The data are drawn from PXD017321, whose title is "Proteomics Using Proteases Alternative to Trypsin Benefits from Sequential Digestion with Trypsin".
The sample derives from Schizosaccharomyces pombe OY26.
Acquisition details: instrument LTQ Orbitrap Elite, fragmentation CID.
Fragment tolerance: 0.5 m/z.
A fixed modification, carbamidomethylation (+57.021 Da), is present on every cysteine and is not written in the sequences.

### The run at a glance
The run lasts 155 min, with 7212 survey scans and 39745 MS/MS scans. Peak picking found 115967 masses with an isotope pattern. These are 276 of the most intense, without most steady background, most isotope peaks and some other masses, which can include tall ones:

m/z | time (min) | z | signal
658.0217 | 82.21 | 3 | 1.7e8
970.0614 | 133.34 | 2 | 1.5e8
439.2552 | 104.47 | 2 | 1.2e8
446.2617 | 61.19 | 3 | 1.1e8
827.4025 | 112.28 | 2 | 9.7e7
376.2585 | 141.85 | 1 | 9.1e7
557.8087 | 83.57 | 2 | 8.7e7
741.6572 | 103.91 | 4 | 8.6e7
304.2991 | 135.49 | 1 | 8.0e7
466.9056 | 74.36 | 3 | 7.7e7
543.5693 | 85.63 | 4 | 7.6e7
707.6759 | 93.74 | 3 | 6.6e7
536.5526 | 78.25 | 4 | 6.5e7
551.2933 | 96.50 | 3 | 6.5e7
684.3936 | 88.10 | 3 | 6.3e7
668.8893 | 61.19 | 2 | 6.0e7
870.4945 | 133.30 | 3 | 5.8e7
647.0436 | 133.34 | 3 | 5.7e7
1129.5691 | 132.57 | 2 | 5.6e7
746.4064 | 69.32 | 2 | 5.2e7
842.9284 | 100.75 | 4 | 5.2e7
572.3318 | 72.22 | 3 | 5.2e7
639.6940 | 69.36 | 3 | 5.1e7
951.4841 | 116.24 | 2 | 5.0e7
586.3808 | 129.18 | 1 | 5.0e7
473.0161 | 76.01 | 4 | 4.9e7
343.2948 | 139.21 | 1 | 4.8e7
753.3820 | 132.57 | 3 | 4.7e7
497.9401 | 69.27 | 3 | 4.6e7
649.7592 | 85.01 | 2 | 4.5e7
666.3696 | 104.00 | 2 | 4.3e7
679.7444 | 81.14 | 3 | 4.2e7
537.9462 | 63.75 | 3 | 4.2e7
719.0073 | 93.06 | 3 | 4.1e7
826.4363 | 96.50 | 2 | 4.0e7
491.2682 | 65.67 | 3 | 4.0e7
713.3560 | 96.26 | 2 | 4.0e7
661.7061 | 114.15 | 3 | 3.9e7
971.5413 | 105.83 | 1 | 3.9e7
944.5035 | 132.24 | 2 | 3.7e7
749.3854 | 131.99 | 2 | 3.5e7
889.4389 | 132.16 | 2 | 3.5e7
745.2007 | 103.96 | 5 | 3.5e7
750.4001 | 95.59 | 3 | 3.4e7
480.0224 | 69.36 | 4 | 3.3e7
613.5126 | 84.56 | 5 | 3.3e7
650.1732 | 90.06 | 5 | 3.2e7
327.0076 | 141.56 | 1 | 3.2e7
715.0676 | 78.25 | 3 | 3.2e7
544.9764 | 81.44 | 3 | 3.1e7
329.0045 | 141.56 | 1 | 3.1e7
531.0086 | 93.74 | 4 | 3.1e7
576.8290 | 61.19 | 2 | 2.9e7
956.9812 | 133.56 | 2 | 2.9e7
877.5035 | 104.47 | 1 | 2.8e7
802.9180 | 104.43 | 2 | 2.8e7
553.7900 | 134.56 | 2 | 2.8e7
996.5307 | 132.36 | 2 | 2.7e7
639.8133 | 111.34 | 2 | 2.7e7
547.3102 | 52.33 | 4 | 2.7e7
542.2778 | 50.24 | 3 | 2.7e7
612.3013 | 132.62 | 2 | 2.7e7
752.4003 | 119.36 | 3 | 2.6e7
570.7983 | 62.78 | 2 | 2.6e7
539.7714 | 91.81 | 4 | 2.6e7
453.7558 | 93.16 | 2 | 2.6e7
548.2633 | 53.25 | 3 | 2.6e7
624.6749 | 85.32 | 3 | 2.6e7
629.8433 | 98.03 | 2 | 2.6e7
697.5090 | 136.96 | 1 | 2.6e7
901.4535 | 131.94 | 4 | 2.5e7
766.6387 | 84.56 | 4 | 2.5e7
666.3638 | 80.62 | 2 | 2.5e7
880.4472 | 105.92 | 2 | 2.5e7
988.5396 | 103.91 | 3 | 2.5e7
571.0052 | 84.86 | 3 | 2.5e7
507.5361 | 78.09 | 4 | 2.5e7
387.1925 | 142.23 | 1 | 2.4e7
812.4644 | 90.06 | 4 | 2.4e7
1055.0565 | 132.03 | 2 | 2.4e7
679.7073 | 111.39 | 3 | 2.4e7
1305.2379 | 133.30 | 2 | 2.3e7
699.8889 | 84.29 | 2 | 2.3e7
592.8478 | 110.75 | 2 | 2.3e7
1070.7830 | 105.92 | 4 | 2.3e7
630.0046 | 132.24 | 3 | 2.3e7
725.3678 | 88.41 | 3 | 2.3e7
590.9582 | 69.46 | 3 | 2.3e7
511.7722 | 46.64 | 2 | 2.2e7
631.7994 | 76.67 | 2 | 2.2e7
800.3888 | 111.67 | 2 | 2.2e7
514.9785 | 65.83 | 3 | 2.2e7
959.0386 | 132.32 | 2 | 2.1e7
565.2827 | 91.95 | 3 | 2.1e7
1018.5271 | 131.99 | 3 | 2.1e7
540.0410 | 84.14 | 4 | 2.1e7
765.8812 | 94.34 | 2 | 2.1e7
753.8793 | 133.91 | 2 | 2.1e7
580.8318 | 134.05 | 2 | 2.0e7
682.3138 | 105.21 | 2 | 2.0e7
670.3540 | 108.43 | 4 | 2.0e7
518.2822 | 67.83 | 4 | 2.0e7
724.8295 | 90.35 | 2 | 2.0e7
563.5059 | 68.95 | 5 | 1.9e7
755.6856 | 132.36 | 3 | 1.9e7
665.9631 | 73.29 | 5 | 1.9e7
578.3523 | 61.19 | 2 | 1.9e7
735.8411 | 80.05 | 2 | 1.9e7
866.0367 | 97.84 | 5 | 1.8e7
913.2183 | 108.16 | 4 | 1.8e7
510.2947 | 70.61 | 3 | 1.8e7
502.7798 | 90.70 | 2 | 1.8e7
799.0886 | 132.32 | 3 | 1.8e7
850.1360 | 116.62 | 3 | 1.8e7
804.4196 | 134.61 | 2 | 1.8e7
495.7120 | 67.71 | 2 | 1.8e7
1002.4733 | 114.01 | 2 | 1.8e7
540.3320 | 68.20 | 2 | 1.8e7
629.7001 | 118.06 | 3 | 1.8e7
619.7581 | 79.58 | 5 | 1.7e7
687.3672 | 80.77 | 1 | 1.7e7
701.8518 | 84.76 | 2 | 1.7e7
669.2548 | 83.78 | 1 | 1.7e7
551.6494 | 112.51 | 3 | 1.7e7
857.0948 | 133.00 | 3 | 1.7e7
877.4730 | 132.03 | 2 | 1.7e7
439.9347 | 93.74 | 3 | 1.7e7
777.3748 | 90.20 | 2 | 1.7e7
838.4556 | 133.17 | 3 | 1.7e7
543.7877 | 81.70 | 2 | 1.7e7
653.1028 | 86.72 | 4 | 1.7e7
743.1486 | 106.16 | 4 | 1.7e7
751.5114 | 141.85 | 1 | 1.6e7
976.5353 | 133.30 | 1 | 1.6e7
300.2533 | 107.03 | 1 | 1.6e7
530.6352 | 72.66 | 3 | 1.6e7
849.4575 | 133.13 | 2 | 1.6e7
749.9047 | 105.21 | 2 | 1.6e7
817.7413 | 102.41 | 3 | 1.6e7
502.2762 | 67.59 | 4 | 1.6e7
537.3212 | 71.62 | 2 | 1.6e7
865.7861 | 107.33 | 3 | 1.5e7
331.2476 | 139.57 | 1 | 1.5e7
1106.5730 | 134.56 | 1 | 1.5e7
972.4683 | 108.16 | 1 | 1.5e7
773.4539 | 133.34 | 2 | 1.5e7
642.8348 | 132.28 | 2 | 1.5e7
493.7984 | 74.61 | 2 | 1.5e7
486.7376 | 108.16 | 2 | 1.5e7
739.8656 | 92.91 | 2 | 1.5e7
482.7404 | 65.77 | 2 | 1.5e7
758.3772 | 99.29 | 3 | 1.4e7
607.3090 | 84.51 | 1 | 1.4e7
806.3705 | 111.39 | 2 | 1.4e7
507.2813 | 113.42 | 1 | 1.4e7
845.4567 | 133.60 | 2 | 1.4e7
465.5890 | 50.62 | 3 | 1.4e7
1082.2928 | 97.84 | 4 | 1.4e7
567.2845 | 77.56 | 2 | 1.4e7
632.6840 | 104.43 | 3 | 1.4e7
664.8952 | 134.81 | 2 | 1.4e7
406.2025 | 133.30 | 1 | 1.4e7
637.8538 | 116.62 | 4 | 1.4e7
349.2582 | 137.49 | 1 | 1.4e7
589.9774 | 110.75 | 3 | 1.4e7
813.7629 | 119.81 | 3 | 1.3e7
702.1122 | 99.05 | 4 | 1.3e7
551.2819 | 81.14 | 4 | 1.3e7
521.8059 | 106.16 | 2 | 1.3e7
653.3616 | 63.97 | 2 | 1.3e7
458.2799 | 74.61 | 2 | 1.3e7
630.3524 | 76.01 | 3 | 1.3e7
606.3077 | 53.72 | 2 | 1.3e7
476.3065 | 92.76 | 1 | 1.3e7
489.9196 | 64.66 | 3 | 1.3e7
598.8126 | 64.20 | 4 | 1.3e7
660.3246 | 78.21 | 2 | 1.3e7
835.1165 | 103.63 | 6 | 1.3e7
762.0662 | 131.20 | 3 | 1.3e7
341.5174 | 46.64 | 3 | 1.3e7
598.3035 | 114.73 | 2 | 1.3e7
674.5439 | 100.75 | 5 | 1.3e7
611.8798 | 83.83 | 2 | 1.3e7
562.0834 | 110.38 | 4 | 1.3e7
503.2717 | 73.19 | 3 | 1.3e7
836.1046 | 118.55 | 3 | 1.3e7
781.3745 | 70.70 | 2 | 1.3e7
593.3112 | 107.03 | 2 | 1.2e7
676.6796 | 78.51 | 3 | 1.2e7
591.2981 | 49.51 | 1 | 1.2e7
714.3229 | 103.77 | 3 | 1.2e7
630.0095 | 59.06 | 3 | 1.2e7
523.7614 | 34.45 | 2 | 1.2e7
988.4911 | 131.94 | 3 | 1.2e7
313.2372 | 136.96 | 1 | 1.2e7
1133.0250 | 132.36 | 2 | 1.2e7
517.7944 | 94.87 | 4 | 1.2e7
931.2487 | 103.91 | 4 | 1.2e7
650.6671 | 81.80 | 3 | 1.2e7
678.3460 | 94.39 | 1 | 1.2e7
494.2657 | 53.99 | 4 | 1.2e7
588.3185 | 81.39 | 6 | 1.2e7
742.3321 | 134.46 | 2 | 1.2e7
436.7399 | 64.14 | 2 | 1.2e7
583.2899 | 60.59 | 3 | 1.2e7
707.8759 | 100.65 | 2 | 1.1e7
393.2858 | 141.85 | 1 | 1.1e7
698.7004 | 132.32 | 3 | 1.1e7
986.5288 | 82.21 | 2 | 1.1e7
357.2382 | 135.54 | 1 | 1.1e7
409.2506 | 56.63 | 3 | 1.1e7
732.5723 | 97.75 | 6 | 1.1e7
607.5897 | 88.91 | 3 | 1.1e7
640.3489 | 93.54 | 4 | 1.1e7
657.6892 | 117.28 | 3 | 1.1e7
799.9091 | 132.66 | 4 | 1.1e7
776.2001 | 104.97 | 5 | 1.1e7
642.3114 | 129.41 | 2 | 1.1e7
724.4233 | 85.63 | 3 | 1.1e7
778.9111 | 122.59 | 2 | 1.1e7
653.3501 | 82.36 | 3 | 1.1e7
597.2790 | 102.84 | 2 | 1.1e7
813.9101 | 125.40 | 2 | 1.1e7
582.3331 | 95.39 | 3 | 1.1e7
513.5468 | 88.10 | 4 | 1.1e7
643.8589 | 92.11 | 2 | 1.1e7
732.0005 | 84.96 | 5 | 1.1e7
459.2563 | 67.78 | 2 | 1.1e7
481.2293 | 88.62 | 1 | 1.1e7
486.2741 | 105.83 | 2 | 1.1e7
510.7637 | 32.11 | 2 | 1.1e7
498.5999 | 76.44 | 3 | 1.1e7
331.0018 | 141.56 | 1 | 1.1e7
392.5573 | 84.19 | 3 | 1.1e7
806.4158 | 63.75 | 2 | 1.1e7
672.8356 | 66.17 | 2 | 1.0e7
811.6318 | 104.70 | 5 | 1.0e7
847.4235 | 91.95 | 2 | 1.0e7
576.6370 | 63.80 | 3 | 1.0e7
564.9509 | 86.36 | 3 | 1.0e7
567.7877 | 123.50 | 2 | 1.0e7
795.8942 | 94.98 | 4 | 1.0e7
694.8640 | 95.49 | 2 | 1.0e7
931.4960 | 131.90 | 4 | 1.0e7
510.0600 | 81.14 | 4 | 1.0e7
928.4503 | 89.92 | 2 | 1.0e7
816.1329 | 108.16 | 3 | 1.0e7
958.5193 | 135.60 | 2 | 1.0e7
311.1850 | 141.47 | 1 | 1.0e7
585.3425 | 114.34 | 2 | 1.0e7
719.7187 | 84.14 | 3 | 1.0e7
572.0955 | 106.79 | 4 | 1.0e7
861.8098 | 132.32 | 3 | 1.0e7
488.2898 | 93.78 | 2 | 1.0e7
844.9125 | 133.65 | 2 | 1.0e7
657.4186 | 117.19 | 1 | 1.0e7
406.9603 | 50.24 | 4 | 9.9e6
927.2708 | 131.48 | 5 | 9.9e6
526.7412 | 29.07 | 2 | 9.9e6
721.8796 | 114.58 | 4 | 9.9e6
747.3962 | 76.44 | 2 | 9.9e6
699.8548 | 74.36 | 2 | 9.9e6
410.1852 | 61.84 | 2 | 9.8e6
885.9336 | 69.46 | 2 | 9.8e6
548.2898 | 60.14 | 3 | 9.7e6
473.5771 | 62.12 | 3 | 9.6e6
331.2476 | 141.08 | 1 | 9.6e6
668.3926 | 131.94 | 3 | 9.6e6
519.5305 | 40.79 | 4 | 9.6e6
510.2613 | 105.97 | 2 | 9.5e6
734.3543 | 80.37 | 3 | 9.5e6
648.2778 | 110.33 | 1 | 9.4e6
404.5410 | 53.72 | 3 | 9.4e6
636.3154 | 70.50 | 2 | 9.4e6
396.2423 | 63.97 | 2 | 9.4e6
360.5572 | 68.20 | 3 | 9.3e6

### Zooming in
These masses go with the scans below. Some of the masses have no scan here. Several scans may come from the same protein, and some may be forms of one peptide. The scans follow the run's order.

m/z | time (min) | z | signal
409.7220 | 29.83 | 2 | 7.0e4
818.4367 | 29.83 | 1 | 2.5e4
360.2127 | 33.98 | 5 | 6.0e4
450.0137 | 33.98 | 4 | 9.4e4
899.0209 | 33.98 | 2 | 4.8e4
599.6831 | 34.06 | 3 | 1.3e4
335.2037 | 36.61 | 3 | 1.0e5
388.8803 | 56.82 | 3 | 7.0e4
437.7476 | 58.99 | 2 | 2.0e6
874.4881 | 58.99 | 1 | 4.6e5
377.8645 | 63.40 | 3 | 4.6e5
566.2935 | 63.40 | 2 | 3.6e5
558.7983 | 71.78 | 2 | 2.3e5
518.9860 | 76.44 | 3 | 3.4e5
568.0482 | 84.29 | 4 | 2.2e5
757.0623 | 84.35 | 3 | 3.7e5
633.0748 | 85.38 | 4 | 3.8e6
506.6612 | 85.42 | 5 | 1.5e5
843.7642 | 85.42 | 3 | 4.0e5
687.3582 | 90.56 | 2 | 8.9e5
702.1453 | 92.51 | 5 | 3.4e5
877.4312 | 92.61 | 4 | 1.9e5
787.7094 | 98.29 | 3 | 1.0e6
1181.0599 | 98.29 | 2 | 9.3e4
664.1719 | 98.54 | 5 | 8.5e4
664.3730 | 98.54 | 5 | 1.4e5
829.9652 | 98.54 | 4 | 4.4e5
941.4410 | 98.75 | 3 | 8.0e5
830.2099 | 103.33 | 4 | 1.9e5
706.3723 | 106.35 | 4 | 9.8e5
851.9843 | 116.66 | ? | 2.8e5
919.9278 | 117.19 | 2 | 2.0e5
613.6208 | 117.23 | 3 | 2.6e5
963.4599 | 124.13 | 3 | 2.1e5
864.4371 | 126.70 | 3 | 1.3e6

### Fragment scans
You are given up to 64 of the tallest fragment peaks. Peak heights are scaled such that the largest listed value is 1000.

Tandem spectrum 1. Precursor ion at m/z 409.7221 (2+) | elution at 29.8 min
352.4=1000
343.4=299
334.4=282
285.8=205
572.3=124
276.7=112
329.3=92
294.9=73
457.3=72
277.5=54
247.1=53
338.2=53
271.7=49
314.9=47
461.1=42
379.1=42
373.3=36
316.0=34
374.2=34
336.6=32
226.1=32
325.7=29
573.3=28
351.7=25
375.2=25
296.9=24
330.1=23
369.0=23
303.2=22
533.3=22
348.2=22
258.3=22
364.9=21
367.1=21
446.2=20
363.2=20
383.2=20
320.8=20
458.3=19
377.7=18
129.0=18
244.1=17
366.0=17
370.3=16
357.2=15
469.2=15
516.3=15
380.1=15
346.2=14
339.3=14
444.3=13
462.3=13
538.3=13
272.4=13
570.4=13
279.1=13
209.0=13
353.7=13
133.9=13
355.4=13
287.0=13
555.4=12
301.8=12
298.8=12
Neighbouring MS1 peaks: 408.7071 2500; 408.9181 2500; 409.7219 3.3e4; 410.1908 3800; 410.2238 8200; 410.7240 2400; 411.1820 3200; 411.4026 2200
Call: DTRAKLD, probability 99%
From: Heat shock protein homolog pss1 (pss1, O59838)
Interpreted peaks: 352.4 = y6++, 343.4 = b6++ or y6-H2O++, 334.4 = b6-H2O++, 572.3 = b5, 247.1 = y2, 373.3 = b3, 573.3 = b5 13C, 446.2 = y4

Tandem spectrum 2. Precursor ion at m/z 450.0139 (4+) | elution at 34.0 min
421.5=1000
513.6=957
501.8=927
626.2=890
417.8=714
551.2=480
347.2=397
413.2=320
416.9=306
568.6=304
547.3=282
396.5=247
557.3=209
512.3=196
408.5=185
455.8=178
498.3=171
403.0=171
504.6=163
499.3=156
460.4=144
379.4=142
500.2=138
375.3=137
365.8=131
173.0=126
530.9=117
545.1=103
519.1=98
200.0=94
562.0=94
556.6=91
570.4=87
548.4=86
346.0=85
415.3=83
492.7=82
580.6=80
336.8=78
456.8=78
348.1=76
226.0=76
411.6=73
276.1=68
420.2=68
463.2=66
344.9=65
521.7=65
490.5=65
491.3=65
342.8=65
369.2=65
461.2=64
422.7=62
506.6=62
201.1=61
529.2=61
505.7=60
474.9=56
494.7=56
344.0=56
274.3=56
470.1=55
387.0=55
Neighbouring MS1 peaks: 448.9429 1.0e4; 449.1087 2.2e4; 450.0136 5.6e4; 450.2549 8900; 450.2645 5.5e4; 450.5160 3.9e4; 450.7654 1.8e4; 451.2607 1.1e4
Call: DGKRTTRPIPKSIAKE, probability 99%
From: Cell wall biosynthesis/cell cycle regulator smi1 (smi1, O14362)
Interpreted peaks: 513.6 = b9++, 626.2 = b11++, 417.8 = b11+++, 347.2 = y3, 547.3 = y5, 460.4 = y4, 173.0 = b2, 562.0 = b10++, 548.4 = y5 13C, 276.1 = y2

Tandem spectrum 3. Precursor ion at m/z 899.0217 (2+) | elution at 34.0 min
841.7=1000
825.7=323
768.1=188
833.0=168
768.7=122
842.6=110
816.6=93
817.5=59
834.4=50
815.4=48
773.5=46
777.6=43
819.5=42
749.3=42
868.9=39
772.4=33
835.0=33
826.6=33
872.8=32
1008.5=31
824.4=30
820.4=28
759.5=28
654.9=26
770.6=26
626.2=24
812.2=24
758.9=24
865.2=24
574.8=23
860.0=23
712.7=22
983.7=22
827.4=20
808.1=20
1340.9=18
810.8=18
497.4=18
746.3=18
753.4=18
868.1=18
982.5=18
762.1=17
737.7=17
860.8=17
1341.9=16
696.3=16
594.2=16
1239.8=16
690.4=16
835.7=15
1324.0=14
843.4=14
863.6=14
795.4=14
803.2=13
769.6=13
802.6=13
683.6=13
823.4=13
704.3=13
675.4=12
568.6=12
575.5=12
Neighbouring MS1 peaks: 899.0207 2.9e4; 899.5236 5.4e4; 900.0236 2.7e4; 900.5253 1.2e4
Call: DGKRTTRPIPKSIAKE, probability 99%
From: Cell wall biosynthesis/cell cycle regulator smi1 (smi1, O14362)
Interpreted peaks: 841.7 = y15++, 825.7 = b15++, 833.0 = y15-H2O++ or y15-NH3++, 816.6 = b15-H2O++, 815.4 = b7, 772.4 = y7, 1008.5 = b9-NH3

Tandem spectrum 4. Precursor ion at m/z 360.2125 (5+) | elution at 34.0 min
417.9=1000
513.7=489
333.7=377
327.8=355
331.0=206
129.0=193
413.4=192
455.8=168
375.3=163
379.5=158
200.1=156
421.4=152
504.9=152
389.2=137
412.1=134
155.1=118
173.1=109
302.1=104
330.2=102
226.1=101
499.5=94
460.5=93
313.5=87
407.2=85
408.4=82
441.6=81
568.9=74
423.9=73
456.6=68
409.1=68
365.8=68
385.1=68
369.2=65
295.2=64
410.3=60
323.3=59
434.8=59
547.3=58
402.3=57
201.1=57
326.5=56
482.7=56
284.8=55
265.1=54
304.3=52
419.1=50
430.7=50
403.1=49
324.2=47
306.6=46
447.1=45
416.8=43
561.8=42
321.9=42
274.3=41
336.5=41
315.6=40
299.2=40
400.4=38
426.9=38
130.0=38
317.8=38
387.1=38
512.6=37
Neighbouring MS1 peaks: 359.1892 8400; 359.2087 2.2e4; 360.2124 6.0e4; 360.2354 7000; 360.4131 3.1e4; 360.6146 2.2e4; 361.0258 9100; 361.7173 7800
The same neutral mass as scan 2, at another charge and at about the same time. The peaks in common include scan 2's b2, b9++, b11+++, y4 and y5.
Call: DGKRTTRPIPKSIAKE, probability 99%
From: Cell wall biosynthesis/cell cycle regulator smi1 (smi1, O14362)
Interpreted peaks: 417.9 = b11+++, 513.7 = b9++, 155.1 = b2-H2O, 173.1 = b2, 330.2 = b6++ or y3-NH3, 460.5 = y4, 547.3 = y5

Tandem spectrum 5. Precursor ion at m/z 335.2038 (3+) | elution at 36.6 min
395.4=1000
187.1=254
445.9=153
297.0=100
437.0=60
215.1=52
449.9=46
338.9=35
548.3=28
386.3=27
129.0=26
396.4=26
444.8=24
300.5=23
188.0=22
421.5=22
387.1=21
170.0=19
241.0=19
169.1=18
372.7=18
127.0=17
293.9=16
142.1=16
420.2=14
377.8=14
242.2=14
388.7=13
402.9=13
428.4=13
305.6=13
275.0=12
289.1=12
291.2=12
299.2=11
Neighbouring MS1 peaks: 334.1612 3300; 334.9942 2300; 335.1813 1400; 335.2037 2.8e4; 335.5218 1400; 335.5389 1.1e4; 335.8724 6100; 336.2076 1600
Call: DVLKKCKI, probability 99%
From: Dihydroorotate dehydrogenase (quinone), mitochondrial (ura3, P32747)
Interpreted peaks: 395.4 = y6++, 187.1 = a2, 297.0 = y7+++, 437.0 = b7++, 215.1 = b2, 338.9 = y5++, 548.3 = y4, 444.8 = y7++

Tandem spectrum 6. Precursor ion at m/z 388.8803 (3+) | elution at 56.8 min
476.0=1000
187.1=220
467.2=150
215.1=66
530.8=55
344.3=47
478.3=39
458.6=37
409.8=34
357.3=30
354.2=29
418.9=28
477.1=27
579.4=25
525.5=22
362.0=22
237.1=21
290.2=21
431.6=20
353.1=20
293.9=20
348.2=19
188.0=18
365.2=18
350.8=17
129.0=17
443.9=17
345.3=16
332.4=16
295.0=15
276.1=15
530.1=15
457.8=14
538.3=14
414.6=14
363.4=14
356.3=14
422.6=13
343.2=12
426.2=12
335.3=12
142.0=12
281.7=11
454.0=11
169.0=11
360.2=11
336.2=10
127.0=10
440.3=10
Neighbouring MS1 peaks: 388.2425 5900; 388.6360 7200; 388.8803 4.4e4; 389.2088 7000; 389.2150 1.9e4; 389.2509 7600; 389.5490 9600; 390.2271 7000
Call: DVNEKTIKFA, probability 99%
From: Chromatin-associated protein swi6 (swi6, P40381)
Interpreted peaks: 476.0 = y8++, 187.1 = a2, 467.2 = y8-NH3++ or y8-H2O++, 215.1 = b2, 344.3 = b6++, 478.3 = y4, 409.8 = y7-H2O++, 354.2 = y6++, 418.9 = y7++, 579.4 = y5, 525.5 = y9++, 237.1 = y2, 290.2 = y5++

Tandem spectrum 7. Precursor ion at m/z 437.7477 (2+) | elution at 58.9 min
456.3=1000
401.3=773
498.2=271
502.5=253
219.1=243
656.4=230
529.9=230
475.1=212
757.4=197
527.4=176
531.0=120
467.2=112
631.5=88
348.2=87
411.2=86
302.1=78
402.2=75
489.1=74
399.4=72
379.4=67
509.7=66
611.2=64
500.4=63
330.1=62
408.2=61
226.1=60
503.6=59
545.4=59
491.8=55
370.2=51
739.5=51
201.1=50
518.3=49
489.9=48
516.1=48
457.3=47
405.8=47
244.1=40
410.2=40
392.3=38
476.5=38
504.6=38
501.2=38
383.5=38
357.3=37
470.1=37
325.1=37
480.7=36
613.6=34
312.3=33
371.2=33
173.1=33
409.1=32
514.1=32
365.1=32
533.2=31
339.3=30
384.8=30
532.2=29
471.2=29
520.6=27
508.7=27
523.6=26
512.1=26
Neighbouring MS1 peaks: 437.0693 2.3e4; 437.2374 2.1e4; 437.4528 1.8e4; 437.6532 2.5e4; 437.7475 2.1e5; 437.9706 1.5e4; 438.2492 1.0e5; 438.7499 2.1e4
Call: DKLVAETV, probability 99%
From: Heat shock protein homolog pss1 (pss1, O59838)
Interpreted peaks: 456.3 = b4, 401.3 = y4-H2O, 219.1 = y2, 656.4 = b6, 757.4 = b7, 527.4 = b5, 631.5 = y6, 348.2 = y3, 402.2 = y4-H2O 13C, 226.1 = b2-H2O, 739.5 = b7-H2O, 518.3 = y5, 457.3 = b4 13C, 244.1 = b2, 357.3 = b3, 339.3 = b3-H2O

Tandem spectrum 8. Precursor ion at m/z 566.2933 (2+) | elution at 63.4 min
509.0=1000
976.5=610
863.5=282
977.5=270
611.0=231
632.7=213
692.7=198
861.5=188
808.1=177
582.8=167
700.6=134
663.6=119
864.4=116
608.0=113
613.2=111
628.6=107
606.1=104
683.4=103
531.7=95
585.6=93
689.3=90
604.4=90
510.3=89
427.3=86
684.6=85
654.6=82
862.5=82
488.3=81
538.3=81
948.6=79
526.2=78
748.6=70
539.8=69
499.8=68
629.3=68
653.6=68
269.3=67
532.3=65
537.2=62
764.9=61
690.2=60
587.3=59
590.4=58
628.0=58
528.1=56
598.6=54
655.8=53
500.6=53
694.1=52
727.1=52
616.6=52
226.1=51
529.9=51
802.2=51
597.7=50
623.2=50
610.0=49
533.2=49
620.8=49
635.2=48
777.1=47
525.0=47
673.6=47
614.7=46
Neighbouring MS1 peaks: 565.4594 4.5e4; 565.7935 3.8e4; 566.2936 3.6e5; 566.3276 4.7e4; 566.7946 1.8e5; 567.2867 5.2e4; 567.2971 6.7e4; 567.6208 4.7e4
Call: DVRESLYIH, probability 99%
From: Cell wall biosynthesis/cell cycle regulator smi1 (smi1, O14362)
Interpreted peaks: 509.0 = y8++, 976.5 = b8, 863.5 = b7, 977.5 = b8 13C, 632.7 = y5, 700.6 = b6, 864.4 = b7 13C, 683.4 = b6-NH3, 948.6 = a8, 269.3 = y2, 587.3 = b5

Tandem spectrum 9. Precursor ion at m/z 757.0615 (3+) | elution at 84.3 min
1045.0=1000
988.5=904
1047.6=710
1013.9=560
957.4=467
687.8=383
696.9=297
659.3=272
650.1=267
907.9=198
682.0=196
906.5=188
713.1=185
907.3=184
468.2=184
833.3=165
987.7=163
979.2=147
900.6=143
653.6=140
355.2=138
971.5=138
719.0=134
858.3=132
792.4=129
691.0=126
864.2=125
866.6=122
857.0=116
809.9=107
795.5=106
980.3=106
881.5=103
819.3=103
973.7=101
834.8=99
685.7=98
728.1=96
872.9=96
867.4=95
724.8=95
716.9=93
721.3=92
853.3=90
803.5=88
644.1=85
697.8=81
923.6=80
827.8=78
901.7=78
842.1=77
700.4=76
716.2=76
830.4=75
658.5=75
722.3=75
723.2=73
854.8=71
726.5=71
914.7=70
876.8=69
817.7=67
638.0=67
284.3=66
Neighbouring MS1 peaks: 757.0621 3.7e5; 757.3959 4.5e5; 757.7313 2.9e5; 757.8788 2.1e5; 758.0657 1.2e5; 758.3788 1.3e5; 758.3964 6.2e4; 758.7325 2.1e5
Call: DKLVAETVDRKNALEEYIY, probability 99%
From: Heat shock protein homolog pss1 (pss1, O59838)
Interpreted peaks: 1045.0 = b18++, 988.5 = b17++, 1013.9 = y17++, 957.4 = y16++, 659.3 = b17+++, 650.1 = y10++, 907.9 = y15++, 906.5 = b16++, 900.6 = y7, 971.5 = b9, 719.0 = y18+++, 685.7 = b12++, 721.3 = b13++, 901.7 = y7 13C, 842.1 = b15++, 716.2 = y5

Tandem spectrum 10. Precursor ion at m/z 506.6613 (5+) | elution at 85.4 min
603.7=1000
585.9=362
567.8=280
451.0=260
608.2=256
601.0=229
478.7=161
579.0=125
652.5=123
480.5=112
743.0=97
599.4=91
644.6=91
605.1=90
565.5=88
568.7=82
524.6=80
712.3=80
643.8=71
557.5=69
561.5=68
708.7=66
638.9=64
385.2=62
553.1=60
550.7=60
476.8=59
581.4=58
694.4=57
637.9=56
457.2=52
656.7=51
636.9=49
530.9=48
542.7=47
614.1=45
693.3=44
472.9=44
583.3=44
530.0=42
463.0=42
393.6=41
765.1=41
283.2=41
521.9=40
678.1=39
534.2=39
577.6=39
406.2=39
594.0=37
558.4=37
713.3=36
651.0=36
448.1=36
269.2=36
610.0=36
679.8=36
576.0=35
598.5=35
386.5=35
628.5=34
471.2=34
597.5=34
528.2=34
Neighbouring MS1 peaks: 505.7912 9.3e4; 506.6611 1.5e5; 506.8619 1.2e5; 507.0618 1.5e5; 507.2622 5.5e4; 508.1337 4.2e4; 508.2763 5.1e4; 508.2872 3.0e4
Call: DRLPTEVLEKYREAEHQMIAT, probability 85%
From: Heat shock protein homolog pss1 (pss1, O59838)
Interpreted peaks: 567.8 = b14+++ or y14-H2O+++, 451.0 = y8++, 712.3 = b6, 385.2 = b3, 583.3 = b5, 713.3 = b6 13C

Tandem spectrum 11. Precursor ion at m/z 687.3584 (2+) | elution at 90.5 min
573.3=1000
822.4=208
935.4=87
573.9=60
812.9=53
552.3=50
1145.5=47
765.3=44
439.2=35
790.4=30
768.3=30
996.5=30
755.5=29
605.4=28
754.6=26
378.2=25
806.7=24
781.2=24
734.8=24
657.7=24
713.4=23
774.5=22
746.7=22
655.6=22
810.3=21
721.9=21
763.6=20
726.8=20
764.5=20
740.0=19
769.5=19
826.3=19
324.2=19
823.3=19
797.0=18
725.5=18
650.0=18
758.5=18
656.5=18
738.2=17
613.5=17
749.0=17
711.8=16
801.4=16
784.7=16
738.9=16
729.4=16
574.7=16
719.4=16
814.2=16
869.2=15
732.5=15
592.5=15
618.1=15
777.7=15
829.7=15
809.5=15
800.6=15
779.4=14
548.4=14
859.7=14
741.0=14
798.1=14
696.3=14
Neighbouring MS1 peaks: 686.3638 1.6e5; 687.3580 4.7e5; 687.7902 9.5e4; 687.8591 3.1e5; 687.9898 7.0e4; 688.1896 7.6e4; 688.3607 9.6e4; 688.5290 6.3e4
Call: DIPIIGCGGISSGK, probability 99%
From: Dihydroorotate dehydrogenase (quinone), mitochondrial (ura3, P32747)
Interpreted peaks: 573.3 = y12++, 822.4 = y9, 935.4 = y10, 552.3 = b5, 1145.5 = y12, 765.3 = y8, 439.2 = b4, 996.5 = b10, 605.4 = y7, 378.2 = y4, 823.3 = y9 13C

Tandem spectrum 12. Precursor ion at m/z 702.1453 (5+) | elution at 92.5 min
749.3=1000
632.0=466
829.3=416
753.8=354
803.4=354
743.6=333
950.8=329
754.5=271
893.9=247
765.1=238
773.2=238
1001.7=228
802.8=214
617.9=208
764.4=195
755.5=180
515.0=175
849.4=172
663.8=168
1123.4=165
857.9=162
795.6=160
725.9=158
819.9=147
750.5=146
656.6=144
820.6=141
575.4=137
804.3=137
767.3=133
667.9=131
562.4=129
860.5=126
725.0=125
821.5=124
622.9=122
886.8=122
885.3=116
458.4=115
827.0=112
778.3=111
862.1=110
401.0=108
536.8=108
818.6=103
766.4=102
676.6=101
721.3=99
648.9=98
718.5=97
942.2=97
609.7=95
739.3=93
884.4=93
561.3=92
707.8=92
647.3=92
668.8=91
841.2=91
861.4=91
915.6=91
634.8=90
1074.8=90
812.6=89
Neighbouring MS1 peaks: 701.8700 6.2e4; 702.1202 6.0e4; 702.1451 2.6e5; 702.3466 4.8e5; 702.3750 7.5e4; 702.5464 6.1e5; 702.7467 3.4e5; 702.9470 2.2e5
Call: DTRAKLDDIYAPFTNEEESSKFKEMLTKAE, probability 90%
From: Heat shock protein homolog pss1 (pss1, O59838)
Interpreted peaks: 749.3 = y19+++, 632.0 = b11++, 829.3 = y14++, 753.8 = b13++, 803.4 = y7-H2O, 950.8 = y16++, 515.0 = b9++, 1123.4 = y19++, 804.3 = y7-H2O 13C, 458.4 = b8++, 401.0 = b7++, 561.3 = y5, 915.6 = b8, 1074.8 = y18++

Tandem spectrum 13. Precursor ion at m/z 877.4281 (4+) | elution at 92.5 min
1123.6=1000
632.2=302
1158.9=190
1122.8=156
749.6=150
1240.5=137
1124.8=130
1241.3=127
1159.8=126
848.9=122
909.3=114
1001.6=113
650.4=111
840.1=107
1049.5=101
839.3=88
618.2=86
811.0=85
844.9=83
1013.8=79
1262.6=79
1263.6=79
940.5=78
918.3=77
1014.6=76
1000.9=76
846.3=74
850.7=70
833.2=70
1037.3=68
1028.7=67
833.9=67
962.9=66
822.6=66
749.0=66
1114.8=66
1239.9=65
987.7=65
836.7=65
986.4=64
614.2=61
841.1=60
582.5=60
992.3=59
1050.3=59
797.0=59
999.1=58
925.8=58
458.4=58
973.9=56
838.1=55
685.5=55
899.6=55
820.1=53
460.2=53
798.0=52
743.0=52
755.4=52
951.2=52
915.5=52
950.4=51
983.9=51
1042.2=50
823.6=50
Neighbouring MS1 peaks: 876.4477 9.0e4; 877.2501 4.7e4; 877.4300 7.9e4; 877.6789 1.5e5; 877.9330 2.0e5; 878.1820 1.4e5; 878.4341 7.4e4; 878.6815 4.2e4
Call: DTRAKLDDIYAPFTNEEESSKFKEMLTKAE, probability 90%
From: Heat shock protein homolog pss1 (pss1, O59838)
Interpreted peaks: 632.2 = b11++, 1158.9 = y20++, 1240.5 = y21++, 1262.6 = b11, 1263.6 = b11 13C, 1028.7 = b9, 685.5 = b6, 915.5 = b8

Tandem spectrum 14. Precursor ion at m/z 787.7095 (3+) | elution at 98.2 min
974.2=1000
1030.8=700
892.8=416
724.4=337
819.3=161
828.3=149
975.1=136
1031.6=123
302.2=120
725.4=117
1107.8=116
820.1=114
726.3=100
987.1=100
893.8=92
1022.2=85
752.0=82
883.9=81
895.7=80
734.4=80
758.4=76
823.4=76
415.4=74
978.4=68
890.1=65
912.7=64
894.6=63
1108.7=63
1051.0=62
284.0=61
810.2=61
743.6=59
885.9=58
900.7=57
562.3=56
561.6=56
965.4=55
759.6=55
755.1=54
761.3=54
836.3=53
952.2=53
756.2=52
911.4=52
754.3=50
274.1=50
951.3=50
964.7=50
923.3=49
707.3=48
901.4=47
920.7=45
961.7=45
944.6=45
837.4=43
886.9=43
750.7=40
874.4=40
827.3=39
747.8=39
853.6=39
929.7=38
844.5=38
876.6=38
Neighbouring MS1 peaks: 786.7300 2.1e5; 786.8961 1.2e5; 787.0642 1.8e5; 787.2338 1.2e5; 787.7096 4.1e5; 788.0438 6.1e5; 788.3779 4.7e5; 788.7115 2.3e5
Call: DWLYEEGEDTTKAVYTAKLE, probability 99%
From: Heat shock protein homolog pss1 (pss1, O59838)
Interpreted peaks: 974.2 = y17++, 1030.8 = y18++, 892.8 = y16++, 724.4 = y6, 828.3 = y15++, 302.2 = b2, 725.4 = y6 13C, 1107.8 = b19++, 987.1 = b17++, 883.9 = y16-H2O++ or y16-NH3++, 734.4 = b12++, 823.4 = y7, 415.4 = b3, 1051.0 = b18++, 562.3 = y10++, 836.3 = b6, 274.1 = a2, 707.3 = b5

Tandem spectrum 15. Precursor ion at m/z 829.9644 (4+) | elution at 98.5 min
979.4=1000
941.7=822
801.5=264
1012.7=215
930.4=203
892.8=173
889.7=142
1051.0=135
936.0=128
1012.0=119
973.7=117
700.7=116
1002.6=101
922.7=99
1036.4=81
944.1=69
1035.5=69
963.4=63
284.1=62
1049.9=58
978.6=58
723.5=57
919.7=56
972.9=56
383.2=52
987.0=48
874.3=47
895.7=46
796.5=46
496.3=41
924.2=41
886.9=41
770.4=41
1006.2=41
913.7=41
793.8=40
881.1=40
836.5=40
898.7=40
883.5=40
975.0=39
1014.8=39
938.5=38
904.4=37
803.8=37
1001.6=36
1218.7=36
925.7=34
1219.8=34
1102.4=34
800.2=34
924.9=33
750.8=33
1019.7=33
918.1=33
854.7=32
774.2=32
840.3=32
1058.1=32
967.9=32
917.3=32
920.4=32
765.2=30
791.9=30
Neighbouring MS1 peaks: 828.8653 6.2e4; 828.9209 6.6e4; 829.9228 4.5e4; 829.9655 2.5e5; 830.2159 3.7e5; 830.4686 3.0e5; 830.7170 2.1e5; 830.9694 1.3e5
Call: DPAVLGVPRSLIPNKFLGINLGKNKNGNEIE, probability 99%
From: Dihydroorotate dehydrogenase (quinone), mitochondrial (ura3, P32747)
Interpreted peaks: 941.7 = y26+++, 1012.0 = y28+++, 700.7 = y19+++, 922.7 = y25+++, 284.1 = b3, 383.2 = b4, 496.3 = b5, 1001.6 = y18++, 1218.7 = b12, 1219.8 = b12 13C, 1102.4 = y10, 917.3 = y8

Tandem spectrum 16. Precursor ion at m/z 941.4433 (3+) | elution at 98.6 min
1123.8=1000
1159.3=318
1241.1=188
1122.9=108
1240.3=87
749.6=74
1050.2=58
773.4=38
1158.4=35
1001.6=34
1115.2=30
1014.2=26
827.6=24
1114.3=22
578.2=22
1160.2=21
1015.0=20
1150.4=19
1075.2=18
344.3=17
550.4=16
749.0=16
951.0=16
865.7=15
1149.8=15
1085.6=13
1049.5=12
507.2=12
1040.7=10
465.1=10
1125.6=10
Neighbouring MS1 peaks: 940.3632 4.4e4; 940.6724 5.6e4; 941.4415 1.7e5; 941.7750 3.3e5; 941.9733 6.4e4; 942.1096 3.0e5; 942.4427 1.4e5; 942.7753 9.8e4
Against scan 13, this peptide measures about 684.38 Da lighter. Shared peaks include that scan's y20++ and y21++. Moved by the same mass: scan 13's b11 to 578.2 (b5 here).
Call: DDIYAPFTNEEESSKFKEMLTKAE, probability 60%
From: Heat shock protein homolog pss1 (pss1, O59838), if the peptide is right
Interpreted peaks: 1240.3 = y21++, 1158.4 = y20++, 578.2 = b5

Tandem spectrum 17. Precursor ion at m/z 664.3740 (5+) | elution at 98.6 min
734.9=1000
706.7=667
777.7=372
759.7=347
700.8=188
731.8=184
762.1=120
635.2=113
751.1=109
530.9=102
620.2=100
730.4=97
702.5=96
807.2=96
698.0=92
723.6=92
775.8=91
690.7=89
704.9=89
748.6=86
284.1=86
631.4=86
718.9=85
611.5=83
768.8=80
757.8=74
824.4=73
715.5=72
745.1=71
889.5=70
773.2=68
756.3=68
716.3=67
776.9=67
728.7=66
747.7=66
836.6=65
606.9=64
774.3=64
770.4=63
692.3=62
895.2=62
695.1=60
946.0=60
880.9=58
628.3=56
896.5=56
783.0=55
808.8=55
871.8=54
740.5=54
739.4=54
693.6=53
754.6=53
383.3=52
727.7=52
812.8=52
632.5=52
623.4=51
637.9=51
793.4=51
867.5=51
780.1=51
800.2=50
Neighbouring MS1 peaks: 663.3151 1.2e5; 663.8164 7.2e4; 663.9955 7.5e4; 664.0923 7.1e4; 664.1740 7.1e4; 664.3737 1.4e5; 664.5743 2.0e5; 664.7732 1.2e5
Call: DPAVLGVPRSLIPNKFLGINLGKNKNGNEIE as its M+1 isotope, probability 50%
From: Dihydroorotate dehydrogenase (quinone), mitochondrial (ura3, P32747), if the peptide is right
Interpreted peaks: 807.2 = y15++, 775.8 = y21+++, 284.1 = b3, 383.3 = b4

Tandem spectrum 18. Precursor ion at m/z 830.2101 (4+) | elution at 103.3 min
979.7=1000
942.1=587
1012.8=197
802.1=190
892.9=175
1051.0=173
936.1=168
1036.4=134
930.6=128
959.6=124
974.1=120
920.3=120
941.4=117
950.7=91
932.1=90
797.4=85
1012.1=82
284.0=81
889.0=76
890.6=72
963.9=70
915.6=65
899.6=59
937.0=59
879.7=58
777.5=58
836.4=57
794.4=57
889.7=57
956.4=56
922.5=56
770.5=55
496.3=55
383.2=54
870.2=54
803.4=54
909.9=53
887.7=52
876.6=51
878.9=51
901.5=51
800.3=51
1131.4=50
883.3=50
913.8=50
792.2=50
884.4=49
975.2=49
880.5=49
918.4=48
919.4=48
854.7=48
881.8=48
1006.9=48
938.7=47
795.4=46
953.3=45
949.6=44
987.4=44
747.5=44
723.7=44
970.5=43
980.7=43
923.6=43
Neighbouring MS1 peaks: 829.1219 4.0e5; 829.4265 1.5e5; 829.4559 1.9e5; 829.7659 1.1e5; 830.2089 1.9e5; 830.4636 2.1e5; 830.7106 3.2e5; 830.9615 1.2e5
Call: DPAVLGVPRSLIPN(deam)KFLGINLGKNKNGNEIE, probability 35%; or DPAVLGVPRSLIPNKFLGINLGKNKN(deam)GNEIE, probability 25%; or DPAVLGVPRSLIPNKFLGINLGKN(deam)KNGNEIE, probability 15%; or DPAVLGVPRSLIPNKFLGINLGKNKNGN(deam)EIE, probability 5%
Too few site-determining ions to place the modification firmly.
From: Dihydroorotate dehydrogenase (quinone), mitochondrial (ura3, P32747)
Interpreted peaks (first sequence): 979.7 = y27+++, 1051.0 = y19++, 920.3 = b26+++, 284.0 = b3, 496.3 = b5, 383.2 = b4, 803.4 = y7

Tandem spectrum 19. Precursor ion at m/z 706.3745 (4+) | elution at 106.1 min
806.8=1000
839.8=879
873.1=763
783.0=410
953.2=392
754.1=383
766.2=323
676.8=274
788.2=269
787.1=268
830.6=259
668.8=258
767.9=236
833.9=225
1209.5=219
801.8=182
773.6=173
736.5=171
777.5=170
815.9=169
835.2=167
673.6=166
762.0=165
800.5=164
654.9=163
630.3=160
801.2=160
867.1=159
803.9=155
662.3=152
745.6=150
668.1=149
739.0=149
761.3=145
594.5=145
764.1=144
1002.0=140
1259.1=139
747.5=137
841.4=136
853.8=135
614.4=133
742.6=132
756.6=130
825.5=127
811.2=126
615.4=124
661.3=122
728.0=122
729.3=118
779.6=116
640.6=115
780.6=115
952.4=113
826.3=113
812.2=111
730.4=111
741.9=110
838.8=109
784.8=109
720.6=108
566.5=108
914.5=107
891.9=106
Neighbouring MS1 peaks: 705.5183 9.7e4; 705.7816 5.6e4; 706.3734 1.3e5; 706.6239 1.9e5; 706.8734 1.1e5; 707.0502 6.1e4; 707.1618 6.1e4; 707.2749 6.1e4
Call: none found

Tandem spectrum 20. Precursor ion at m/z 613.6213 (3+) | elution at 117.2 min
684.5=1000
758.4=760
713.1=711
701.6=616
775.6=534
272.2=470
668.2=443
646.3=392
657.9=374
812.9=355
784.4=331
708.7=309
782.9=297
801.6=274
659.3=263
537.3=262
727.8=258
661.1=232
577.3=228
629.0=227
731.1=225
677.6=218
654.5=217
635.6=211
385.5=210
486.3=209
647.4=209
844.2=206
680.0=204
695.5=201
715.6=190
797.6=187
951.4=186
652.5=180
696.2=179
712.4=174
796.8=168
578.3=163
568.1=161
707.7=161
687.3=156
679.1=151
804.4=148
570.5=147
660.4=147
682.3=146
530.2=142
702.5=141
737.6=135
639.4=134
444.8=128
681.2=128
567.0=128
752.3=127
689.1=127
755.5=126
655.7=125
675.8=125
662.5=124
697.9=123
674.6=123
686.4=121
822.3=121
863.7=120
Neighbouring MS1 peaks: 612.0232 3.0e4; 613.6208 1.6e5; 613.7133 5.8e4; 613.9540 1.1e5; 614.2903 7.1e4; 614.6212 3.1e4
Call: DVDSLEYELECTLPR, probability 99%
From: Cell wall biosynthesis/cell cycle regulator smi1 (smi1, O14362)
Interpreted peaks: 758.4 = y6-NH3, 775.6 = b13-H2O++ or y6, 272.2 = y2, 646.3 = y5, 812.9 = y13++, 784.4 = b13++, 659.3 = b6, 727.8 = b12++, 677.6 = b11++, 486.3 = y4, 647.4 = y5 13C, 951.4 = b8, 660.4 = b6 13C, 530.2 = b5, 444.8 = y7++, 755.5 = y12++, 822.3 = b7

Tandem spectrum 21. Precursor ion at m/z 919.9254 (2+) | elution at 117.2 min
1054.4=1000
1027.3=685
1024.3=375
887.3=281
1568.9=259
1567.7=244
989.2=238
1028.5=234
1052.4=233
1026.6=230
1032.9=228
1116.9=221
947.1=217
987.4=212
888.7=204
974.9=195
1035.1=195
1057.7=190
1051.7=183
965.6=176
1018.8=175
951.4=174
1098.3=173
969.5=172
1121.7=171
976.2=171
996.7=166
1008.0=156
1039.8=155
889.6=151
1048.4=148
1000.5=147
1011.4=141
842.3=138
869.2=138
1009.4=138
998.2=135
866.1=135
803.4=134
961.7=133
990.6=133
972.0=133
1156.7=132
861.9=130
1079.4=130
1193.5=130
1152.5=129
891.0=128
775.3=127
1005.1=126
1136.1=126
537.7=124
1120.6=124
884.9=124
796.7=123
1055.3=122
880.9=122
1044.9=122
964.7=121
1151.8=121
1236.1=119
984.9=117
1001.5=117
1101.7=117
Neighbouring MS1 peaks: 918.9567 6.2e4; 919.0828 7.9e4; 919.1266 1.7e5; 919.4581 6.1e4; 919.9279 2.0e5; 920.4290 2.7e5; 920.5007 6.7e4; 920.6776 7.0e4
Call: DVDSLEYELECTLPR, probability 90%
From: Cell wall biosynthesis/cell cycle regulator smi1 (smi1, O14362)
Interpreted peaks: 1567.7 = b13, 888.7 = y7, 951.4 = b8, 1000.5 = y8-NH3, 1193.5 = b10, 775.3 = y6, 1001.5 = y8-NH3 13C

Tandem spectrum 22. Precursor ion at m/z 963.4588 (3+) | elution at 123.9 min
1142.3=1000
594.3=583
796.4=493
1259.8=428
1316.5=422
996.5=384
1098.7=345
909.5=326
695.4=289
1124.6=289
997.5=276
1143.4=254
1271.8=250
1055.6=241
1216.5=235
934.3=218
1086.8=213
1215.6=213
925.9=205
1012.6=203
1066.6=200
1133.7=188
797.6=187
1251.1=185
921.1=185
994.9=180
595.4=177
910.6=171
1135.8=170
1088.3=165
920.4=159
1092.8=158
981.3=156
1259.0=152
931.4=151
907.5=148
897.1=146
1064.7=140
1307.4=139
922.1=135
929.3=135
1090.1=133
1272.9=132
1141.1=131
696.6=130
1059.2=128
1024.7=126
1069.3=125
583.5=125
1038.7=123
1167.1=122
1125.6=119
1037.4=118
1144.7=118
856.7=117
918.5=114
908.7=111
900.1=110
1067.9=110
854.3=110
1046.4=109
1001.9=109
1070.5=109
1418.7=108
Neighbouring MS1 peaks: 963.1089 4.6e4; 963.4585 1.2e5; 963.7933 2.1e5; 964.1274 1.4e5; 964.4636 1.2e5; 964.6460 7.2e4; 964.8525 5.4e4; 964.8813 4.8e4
Call: (ac)-SKNSFSSMANSVTSFFQSLTTPNRHA, probability 99%
From: Cell wall biosynthesis/cell cycle regulator smi1 (smi1, O14362)
Interpreted peaks: 1142.3 = y21++, 594.3 = y5, 796.4 = y7, 1316.5 = y24++, 996.5 = y9, 1098.7 = y20++, 909.5 = y8, 695.4 = y6, 1124.6 = y10, 997.5 = y9 13C, 1271.8 = y11, 1215.6 = y22++, 595.4 = y5 13C, 910.6 = y8 13C, 897.1 = y16++, 1272.9 = y11 13C, 696.6 = y6 13C, 1125.6 = y10 13C, 1418.7 = y12

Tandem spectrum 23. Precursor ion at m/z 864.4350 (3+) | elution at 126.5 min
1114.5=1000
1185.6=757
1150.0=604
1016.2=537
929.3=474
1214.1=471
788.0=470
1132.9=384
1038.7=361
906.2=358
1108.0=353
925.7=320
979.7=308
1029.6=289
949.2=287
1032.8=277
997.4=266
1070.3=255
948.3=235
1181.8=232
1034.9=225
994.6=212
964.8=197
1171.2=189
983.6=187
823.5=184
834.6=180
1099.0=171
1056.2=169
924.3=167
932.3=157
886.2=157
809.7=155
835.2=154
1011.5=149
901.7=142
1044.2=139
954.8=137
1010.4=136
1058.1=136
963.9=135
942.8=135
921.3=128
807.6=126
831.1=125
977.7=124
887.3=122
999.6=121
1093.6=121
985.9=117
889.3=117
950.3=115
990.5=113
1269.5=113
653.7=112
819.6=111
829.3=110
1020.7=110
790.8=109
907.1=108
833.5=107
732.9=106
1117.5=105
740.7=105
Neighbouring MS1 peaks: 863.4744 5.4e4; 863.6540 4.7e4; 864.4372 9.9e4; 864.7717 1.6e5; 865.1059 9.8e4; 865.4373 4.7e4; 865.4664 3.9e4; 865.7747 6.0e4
Call: DDPSLAVEVWGKKFCNPIGLAAGF, probability 90%
From: Dihydroorotate dehydrogenase (quinone), mitochondrial (ura3, P32747)
Interpreted peaks: 1114.5 = b20++, 1185.6 = b22++, 1150.0 = b21++, 1214.1 = b23++, 788.0 = y22+++, 1132.9 = y21++, 1032.8 = y19++, 997.4 = y18++, 833.5 = y15++, 740.7 = y14++

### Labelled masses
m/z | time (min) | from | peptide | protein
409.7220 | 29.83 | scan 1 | DTRAKLD | pss1
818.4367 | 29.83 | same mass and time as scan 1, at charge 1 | DTRAKLD | pss1
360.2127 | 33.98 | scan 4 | DGKRTTRPIPKSIAKE | smi1
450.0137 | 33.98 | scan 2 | DGKRTTRPIPKSIAKE | smi1
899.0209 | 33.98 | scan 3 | DGKRTTRPIPKSIAKE | smi1
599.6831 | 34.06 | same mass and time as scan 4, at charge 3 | DGKRTTRPIPKSIAKE | smi1
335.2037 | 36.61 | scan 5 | DVLKKCKI | ura3
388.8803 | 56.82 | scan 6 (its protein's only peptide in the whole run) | DVNEKTIKFA | swi6 (rests on one peptide)
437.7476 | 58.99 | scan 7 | DKLVAETV | pss1
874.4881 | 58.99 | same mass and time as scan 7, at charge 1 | DKLVAETV | pss1
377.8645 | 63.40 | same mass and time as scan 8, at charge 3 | DVRESLYIH | smi1
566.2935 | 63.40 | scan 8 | DVRESLYIH | smi1
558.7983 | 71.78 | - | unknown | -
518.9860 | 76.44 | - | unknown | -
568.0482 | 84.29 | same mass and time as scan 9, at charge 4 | DKLVAETVDRKNALEEYIY | pss1
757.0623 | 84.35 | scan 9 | DKLVAETVDRKNALEEYIY | pss1
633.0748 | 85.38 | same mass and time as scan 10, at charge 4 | DRLPTEVLEKYREAEHQMIAT | pss1
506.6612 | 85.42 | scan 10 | DRLPTEVLEKYREAEHQMIAT | pss1
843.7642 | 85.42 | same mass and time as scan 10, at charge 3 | DRLPTEVLEKYREAEHQMIAT | pss1
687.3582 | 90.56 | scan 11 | DIPIIGCGGISSGK | ura3
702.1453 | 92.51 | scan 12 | DTRAKLDDIYAPFTNEEESSKFKEMLTKAE | pss1
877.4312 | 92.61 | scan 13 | DTRAKLDDIYAPFTNEEESSKFKEMLTKAE | pss1
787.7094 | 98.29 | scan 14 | DWLYEEGEDTTKAVYTAKLE | pss1
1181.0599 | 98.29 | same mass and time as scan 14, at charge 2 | DWLYEEGEDTTKAVYTAKLE | pss1
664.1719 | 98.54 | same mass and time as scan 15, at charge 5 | DPAVLGVPRSLIPNKFLGINLGKNKNGNEIE | ura3
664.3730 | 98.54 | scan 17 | DPAVLGVPRSLIPNKFLGINLGKNKNGNEIE as its M+1 isotope (only a guess) | ura3, if the peptide is right
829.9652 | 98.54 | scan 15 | DPAVLGVPRSLIPNKFLGINLGKNKNGNEIE | ura3
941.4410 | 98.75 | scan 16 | DDIYAPFTNEEESSKFKEMLTKAE (uncertain) | pss1, if the peptide is right
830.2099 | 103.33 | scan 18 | DPAVLGVPRSLIPN(deam)KFLGINLGKNKNGNEIE (site uncertain) | ura3
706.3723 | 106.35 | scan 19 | unknown | -
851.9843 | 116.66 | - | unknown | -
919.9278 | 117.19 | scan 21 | DVDSLEYELECTLPR | smi1
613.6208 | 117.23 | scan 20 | DVDSLEYELECTLPR | smi1
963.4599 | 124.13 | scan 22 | (ac)-SKNSFSSMANSVTSFFQSLTTPNRHA | smi1
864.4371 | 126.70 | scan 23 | DDPSLAVEVWGKKFCNPIGLAAGF | ura3

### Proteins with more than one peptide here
- Scans 1, 7, 9, 10, 12, 13 and 14: 6 peptides of Heat shock protein homolog pss1 (pss1, O59838). These scans cover residues 549-638 of its 720 residues. Scan 16 may belong here too.
- Scans 2, 3, 4, 8, 20, 21 and 22: 4 peptides of Cell wall biosynthesis/cell cycle regulator smi1 (smi1, O14362). These scans cover residues 2-27, 158-181 and 355-370 of its 504 residues.
- Scans 5, 11, 15, 18 and 23: 4 peptides of Dihydroorotate dehydrogenase (quinone), mitochondrial (ura3, P32747). These scans cover residues 101-124, 215-245, 321-328 and 379-392 of its 443 residues. Scan 17 may belong here too.